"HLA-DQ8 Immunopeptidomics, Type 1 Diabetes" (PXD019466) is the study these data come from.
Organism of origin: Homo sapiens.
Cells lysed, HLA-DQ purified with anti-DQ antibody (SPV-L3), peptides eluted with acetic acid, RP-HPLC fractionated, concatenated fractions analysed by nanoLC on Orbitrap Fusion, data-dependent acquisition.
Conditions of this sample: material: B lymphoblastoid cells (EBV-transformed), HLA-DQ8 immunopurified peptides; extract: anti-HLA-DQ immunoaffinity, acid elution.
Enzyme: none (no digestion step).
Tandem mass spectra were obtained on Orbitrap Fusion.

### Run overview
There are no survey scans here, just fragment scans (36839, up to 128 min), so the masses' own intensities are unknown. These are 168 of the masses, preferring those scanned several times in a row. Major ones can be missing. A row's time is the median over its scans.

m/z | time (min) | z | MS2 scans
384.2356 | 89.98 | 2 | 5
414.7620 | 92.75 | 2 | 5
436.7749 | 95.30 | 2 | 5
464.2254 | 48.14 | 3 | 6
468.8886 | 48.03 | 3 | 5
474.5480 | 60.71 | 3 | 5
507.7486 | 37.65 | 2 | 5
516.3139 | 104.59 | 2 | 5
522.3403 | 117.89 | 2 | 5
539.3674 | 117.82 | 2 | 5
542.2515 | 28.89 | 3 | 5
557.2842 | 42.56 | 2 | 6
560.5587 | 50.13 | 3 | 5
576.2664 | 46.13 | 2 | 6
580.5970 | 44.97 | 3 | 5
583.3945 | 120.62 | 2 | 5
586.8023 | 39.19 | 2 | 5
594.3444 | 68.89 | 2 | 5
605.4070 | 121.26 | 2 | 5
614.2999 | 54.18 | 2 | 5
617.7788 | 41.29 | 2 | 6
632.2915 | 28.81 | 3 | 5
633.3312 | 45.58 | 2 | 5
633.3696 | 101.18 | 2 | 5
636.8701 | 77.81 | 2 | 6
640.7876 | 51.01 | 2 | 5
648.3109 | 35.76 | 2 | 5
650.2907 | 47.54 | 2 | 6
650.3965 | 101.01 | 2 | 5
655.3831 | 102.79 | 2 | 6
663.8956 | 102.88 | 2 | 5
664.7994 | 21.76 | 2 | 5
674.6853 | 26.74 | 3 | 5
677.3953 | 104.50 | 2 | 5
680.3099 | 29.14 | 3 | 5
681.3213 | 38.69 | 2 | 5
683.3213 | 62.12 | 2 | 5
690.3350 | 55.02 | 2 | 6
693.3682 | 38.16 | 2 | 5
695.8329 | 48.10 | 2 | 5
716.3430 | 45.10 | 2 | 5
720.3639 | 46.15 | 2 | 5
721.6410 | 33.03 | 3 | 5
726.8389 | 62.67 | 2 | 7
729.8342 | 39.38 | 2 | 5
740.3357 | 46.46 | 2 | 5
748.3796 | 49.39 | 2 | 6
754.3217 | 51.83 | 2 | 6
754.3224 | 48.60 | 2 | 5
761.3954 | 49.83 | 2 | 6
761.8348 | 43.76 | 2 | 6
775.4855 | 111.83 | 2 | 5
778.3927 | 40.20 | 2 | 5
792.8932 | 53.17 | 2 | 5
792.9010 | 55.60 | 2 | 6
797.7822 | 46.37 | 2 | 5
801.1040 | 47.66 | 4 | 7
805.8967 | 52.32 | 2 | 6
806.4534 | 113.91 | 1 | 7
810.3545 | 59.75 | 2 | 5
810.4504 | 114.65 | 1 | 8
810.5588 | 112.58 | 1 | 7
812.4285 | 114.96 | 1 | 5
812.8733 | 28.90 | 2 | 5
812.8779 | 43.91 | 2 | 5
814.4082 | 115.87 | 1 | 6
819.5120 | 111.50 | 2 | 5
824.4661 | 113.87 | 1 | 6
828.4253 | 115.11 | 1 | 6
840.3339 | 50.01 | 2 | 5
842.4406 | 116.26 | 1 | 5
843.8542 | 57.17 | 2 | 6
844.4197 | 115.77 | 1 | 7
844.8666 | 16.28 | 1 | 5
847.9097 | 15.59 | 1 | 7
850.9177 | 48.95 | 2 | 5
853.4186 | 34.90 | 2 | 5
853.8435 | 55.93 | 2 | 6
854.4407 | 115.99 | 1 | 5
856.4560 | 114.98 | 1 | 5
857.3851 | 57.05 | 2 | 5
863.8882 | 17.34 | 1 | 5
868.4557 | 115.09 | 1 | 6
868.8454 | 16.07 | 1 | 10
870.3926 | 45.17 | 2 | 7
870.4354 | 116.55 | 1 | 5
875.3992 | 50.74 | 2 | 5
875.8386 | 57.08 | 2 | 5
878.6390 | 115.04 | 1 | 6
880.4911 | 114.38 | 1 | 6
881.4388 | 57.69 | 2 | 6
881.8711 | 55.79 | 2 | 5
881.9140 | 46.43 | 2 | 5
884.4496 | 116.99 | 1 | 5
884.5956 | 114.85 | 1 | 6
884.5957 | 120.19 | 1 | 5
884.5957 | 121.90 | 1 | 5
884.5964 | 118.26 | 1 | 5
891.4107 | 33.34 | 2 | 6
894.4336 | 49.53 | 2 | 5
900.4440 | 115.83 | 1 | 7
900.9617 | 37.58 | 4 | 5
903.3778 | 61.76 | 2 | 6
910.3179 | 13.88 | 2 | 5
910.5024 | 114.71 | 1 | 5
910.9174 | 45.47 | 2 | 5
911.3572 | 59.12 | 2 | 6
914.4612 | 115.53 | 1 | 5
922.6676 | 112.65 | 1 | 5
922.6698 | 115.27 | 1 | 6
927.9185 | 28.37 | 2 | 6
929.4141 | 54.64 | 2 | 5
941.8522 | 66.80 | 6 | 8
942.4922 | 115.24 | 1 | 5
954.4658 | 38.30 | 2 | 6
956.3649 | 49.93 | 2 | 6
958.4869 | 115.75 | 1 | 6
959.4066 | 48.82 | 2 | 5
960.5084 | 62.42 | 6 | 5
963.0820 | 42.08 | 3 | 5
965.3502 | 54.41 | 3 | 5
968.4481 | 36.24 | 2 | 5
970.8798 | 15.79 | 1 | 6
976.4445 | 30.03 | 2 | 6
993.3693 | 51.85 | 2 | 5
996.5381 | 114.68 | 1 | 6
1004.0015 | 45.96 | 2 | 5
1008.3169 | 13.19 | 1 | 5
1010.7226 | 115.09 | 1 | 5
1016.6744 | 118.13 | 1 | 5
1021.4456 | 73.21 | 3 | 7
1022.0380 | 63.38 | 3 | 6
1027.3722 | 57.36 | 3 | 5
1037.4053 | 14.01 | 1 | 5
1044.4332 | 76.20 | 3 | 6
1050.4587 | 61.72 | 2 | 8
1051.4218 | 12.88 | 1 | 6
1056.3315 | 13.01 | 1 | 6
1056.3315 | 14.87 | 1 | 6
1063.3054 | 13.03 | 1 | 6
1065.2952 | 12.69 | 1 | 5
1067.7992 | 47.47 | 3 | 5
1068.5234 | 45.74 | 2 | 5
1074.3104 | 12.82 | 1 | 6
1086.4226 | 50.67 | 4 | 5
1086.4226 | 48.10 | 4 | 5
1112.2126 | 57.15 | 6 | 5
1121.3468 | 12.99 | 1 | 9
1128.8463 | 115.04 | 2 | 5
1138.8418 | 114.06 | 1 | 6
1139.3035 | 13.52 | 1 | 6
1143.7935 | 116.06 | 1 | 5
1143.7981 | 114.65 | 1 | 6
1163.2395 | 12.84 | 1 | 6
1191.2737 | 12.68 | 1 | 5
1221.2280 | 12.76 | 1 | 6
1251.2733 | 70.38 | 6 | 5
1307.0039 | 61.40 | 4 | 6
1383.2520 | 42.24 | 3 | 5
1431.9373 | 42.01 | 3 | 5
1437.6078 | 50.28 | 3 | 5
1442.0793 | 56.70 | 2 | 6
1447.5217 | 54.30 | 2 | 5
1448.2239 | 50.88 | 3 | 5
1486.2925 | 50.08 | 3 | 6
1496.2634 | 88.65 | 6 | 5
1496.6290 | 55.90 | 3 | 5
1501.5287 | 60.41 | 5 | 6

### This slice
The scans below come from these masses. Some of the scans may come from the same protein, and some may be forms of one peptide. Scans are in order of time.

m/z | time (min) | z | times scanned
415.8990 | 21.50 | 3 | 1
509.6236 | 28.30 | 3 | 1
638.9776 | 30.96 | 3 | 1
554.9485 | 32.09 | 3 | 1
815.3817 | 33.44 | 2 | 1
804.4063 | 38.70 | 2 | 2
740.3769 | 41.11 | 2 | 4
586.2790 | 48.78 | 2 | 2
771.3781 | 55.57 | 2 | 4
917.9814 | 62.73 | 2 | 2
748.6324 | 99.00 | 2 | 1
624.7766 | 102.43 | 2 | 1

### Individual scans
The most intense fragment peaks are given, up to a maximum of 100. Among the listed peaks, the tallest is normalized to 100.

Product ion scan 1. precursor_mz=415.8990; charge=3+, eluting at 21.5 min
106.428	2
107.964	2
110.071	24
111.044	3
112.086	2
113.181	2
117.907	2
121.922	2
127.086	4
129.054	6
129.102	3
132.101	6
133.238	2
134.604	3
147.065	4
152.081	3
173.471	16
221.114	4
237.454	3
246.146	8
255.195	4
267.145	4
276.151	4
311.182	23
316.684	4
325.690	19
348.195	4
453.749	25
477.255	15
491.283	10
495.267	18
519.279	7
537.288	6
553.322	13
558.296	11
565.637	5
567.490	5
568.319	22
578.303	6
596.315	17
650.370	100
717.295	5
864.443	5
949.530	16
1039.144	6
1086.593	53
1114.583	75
Potential peptides:
1) GPRPSTPGRAHL | very high
Annotated peaks: 650.370: y6, 1114.583: b11, 1086.593: a11, 453.749: b9 2+, 110.071: imm. H, 311.182: b3, 568.319: a6, 325.690: y6 2+, 495.267: b5, 596.315: b6, 477.255: b5-H2O, 553.322: y5, 519.279: int(PGRAH), 578.303: b6-H2O, 132.101: y1, 127.086: a2, 112.086: imm. R-NH3

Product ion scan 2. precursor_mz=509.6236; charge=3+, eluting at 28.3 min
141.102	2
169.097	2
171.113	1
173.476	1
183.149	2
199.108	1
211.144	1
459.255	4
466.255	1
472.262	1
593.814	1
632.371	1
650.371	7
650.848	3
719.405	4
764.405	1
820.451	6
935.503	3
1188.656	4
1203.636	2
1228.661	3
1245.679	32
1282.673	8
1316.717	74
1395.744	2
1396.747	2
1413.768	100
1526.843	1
Potential peptides:
1) LPAGPRPSTPGRAHL | very high
Annotated peaks: 1413.768: y14, 1316.717: y13, 1245.679: y12, 650.371: y6, 1188.656: y11, 459.255: y9-H2O 2+, 935.503: y9, 1228.661: y12-NH3, 1396.747: y14-NH3, 169.097: int(PA), 183.149: a2, 141.102: int(PA-CO), 171.113: int(TP-CO), 1526.843: precursor, 211.144: b2, 199.108: int(TP)

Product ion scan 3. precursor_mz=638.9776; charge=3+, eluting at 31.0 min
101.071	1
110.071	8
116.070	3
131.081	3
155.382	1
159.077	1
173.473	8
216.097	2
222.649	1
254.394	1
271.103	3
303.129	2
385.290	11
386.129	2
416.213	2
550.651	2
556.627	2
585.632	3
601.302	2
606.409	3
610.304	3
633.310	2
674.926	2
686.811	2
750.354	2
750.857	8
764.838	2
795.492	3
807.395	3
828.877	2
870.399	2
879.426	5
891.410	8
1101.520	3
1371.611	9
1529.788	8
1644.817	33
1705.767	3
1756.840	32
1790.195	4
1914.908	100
Potential peptides:
1) SAGSLKSSQLGREIDDHD | high
Annotated peaks: 1914.908: precursor, 1644.817: b16, 1756.840: y16, 1371.611: y12, 1529.788: b15, 110.071: imm. H, 271.103: y2, 131.081: a2, 750.354: y13 2+, 216.097: b3, 416.213: b5, 386.129: y3, 303.129: b4, 159.077: b2, 101.071: imm. Q

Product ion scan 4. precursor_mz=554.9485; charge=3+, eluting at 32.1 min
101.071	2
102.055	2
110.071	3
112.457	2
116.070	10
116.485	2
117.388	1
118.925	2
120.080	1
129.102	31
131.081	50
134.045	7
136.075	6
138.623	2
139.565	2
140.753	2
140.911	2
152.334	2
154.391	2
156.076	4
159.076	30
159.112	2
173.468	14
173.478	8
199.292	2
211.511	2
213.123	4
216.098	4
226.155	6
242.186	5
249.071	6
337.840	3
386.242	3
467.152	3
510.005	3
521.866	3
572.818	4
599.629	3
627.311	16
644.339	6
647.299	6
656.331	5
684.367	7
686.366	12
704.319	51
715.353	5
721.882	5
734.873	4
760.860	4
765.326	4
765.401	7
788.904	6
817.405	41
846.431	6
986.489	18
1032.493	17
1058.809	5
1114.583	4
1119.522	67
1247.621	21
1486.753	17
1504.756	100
Compared with scan 3, the neutral mass is about 252.09 Da lighter. Recurring here: scan 3's b2 and b3. Shifted by that mass: that scan's y3 to 134.045 (y1 here), y12 to 1119.522 (y10 here), y16 to 1504.756 (y14 here).
Potential peptides:
1) SAGSLKSSQLGREIDD | very high
Annotated peaks: 1504.756: y14, 1119.522: y10, 704.319: y6, 131.081: a2, 817.405: y7, 159.076: b2, 1247.621: y11, 1032.493: y9, 1486.753: y14-H2O, 134.045: y1, 765.401: b15 2+, 647.299: y5, 846.431: b9, 249.071: y2, 242.186: int(LK), 216.098: b3, 386.242: int(GSLK), 101.071: imm. Q, 102.055: imm. E

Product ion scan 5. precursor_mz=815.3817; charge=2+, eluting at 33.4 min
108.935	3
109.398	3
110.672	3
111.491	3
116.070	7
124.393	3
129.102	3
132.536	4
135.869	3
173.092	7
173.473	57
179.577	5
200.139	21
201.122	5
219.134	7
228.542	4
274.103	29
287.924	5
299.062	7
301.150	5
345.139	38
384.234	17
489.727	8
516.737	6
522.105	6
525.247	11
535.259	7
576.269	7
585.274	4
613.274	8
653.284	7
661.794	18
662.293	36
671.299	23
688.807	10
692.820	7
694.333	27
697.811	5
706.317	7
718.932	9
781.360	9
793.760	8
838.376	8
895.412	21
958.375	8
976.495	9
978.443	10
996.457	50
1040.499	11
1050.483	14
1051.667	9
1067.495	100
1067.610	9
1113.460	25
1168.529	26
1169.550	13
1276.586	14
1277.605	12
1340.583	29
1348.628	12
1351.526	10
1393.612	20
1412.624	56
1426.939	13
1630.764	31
Potential peptides:
1) NIRYM[+15.9949]SGGTATGDAIS | very high
Annotated peaks: 1067.495: b10, 996.457: b9, 345.139: int(ATGD), 662.293: b13-NH3 2+, 1340.583: b13, 274.103: int(TGD), 694.333: b5, 1168.529: b11, 200.139: a2, 895.412: b8, 1393.612: b14-H2O, 661.794: b13-H2O 2+, 384.234: b3, 1050.483: b10-NH3, 1276.586: b13-CH4SO, 525.247: b10-H2O 2+, 978.443: b9-H2O, 781.360: b6, 489.727: b9-H2O 2+, 613.274: b12 2+, 838.376: b7, 576.269: b11-NH3 2+, 706.317: b14 2+, 692.820: y14-H2O 2+, 219.134: y2, 173.092: int(TA), 201.122: y2-H2O, 697.811: b14-NH3 2+

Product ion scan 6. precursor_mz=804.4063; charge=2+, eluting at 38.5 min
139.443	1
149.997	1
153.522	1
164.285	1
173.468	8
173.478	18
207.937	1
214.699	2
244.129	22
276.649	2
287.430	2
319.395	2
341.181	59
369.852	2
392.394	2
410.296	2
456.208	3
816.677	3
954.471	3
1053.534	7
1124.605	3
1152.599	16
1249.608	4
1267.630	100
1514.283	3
Potential peptides:
1) IPGDRESQAVVDPPQ | high
Annotated peaks: 1267.630: b12, 341.181: y3, 244.129: y2, 1152.599: b11, 1053.534: b10, 1249.608: b12-H2O, 456.208: y4, 1124.605: a11, 954.471: b9

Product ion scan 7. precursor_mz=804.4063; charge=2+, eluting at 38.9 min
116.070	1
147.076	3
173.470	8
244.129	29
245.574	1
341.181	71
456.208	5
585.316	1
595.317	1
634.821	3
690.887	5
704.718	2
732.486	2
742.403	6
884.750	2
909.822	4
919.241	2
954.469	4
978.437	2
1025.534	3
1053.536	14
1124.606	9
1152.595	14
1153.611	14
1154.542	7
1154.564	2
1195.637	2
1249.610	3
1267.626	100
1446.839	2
The same precursor as scan 6 and at about the same time. The peaks in common include that scan's b9, b10, b11, b12, y2, y3 and y4.
Potential peptides:
1) IPGDRESQAVVDPPQ | high
Annotated peaks: 1267.626: b12, 341.181: y3, 244.129: y2, 1053.536: b10, 1152.595: b11, 1124.606: a11, 456.208: y4, 954.469: b9, 1025.534: a10, 1249.610: b12-H2O, 147.076: y1

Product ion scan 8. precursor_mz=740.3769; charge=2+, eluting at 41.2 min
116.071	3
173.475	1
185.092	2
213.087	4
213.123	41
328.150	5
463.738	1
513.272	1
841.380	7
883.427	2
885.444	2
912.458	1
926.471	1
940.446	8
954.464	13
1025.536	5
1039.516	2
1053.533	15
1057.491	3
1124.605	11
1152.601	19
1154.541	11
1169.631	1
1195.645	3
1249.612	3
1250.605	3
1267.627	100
Relative to scan 6, this peptide measures about 128.06 Da lighter. Shared peaks include scan 6's b9, b10, b11 and b12. Shifted by that mass: scan 6's y2 to 116.071 (y1 here), y3 to 213.123 (y2 here), y4 to 328.150 (y3 here).
Potential peptides:
1) IPGDRESQAVVDPP | high
Annotated peaks: 1267.627: b12, 213.123: y2, 1152.601: b11, 1053.533: b10, 954.464: b9, 1124.605: a11, 1025.536: a10, 328.150: y3, 213.087: int(DP), 116.071: y1, 1250.605: b12-NH3, 1249.612: b12-H2O, 883.427: b8, 185.092: int(DP-CO), 926.471: a9

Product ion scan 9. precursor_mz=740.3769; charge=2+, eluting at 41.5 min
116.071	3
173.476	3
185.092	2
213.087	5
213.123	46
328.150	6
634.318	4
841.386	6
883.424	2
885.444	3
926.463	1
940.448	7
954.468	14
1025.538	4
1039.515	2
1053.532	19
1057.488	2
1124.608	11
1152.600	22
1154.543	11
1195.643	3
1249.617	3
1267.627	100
Same precursor as scan 8 and at about the same time. Recurring here: scan 8's b8, b9, b10, b11, b12, y1, y2 and y3.
Potential peptides:
1) IPGDRESQAVVDPP | high
Annotated peaks: 1267.627: b12, 213.123: y2, 1152.600: b11, 1053.532: b10, 954.468: b9, 1124.608: a11, 328.150: y3, 213.087: int(DP), 634.318: b12 2+, 1025.538: a10, 116.071: y1, 1249.617: b12-H2O, 185.092: int(DP-CO), 883.424: b8, 926.463: a9

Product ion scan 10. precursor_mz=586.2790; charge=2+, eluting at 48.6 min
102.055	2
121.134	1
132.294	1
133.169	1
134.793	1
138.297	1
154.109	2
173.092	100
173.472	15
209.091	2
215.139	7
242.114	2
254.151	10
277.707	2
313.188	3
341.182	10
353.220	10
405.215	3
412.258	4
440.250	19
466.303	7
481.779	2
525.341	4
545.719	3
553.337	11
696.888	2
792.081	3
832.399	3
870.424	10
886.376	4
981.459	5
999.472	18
Potential peptides:
1) SPGVVISDDEPG | very high
Annotated peaks: 173.092: y2, 440.250: b5, 999.472: b10, 553.337: b6, 341.182: b4, 254.151: int(PGV), 870.424: b9, 353.220: int(PGVV), 466.303: int(PGVVI), 981.459: b10-H2O, 525.341: a6, 412.258: a5, 313.188: a4, 102.055: imm. E, 242.114: b3

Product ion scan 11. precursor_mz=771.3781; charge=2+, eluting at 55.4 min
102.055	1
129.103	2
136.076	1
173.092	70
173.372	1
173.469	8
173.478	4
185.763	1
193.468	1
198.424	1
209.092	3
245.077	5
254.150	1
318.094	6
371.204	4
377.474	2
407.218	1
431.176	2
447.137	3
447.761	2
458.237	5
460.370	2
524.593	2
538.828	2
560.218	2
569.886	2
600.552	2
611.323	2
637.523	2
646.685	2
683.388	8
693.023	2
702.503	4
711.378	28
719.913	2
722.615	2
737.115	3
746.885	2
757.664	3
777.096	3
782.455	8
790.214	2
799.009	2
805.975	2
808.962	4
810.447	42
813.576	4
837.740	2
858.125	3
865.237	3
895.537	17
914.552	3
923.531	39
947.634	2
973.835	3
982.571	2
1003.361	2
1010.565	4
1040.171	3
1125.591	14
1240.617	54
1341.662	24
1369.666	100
Against scan 10, the neutral mass is about 370.20 Da heavier. Recurring here: scan 10's y2. Moved by the same mass: that scan's b4 to 711.378 (b7 here), b5 to 810.447 (b8 here), b6 to 923.531 (b9 here), b9 to 1240.617 (b12 here), b10 to 1369.666 (b13 here).
Potential peptides:
1) [+42.0106]-ATRSPGVVISDDEPG | very high
Annotated peaks: 1369.666: b13, 173.092: y2, 1240.617: b12, 810.447: b8, 923.531: b9, 711.378: b7, 1341.662: a13, 895.537: a9, 1125.591: b11, 683.388: a7, 782.455: a8, 318.094: int(SDD), 458.237: b4, 245.077: int(DE), 1010.565: b10, 371.204: b3, 447.137: int(SDDE), 431.176: int(ISDD), 982.571: a10, 254.150: int(PGV), 102.055: imm. E

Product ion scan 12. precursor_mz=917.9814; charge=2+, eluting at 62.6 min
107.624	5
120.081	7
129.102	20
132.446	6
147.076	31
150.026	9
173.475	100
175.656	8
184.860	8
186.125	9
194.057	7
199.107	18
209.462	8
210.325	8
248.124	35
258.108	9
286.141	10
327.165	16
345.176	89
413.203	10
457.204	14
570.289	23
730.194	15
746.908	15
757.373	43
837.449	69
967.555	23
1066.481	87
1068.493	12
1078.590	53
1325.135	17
Potential peptides:
1) LPGSSQPAVLQPSVEPTQ | high
Annotated peaks: 345.176: y3, 837.449: b9, 1078.590: b11, 757.373: y7, 248.124: y2, 147.076: y1, 570.289: b6, 199.107: int(PT), 327.165: y3-H2O, 457.204: int(PGSSQ), 413.203: int(PSVE)

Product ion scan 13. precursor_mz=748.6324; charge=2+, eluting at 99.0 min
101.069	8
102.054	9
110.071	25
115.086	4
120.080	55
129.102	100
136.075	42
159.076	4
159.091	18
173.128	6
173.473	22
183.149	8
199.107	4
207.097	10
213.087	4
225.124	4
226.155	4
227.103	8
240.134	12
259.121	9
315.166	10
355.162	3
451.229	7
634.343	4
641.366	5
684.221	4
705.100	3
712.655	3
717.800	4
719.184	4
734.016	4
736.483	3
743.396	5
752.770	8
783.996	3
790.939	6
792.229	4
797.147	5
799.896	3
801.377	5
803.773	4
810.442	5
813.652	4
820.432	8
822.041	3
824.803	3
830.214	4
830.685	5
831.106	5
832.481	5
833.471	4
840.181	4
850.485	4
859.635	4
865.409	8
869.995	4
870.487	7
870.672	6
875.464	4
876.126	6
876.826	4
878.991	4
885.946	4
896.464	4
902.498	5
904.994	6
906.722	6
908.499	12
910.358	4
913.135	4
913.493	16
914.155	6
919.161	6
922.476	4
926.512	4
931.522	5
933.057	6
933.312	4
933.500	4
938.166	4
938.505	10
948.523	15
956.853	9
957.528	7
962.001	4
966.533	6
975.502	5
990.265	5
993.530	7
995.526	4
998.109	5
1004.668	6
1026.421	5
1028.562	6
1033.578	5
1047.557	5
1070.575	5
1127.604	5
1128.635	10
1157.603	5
Potential peptides: no confident match

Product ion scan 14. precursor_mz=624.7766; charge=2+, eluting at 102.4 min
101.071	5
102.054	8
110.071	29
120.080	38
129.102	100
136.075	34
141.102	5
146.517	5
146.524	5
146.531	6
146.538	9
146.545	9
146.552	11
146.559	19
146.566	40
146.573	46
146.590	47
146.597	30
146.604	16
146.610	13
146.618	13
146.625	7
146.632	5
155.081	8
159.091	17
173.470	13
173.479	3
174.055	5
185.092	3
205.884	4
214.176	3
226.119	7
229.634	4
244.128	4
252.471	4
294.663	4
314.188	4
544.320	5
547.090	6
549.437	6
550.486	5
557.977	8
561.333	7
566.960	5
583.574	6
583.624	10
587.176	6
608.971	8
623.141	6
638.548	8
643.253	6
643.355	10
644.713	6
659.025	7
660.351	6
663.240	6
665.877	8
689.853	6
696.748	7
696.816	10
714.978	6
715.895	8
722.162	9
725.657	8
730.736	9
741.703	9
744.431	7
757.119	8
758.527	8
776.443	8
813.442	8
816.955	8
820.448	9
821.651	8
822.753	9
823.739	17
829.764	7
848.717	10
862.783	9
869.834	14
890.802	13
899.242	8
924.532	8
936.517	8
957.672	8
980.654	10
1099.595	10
Potential peptides: unknown

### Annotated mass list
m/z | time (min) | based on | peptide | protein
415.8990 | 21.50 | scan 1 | GPRPSTPGRAHL | CCR10
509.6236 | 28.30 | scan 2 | LPAGPRPSTPGRAHL | CCR10
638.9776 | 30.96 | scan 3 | SAGSLKSSQLGREIDDHD | ST6GAL1
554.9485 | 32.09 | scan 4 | SAGSLKSSQLGREIDD | ST6GAL1
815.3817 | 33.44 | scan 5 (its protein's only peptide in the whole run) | NIRYM[+15.9949]SGGTATGDAIS | COCH (rests on one peptide)
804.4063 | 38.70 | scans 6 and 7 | IPGDRESQAVVDPPQ | RAD23B
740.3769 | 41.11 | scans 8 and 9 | IPGDRESQAVVDPP | RAD23B
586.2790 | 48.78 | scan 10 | SPGVVISDDEPG | HPRT1
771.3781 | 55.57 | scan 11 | [+42.0106]-ATRSPGVVISDDEPG | HPRT1
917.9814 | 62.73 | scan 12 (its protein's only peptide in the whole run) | LPGSSQPAVLQPSVEPTQ | SCAMP2 (rests on one peptide)
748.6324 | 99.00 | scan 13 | unknown | -
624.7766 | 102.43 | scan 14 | unknown | -

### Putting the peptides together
- Scans 1 and 2: 2 peptides of C-C chemokine receptor type 10 (CCR10, P46092). These scans cover residues 146-160 of its 362 residues.
- Scans 3 and 4: 2 peptides of Beta-galactoside alpha-2,6-sialyltransferase 1 (ST6GAL1, P15907). These scans cover residues 189-206 of its 406 residues.
- Scans 6, 7, 8 and 9: 2 peptides of UV excision repair protein RAD23 homolog B (RAD23B, P54727). These scans cover residues 229-243 of its 409 residues.
- Scans 10 and 11: 2 peptides of Hypoxanthine-guanine phosphoribosyltransferase (HPRT1, P00492). These scans cover residues 2-16 of its 218 residues.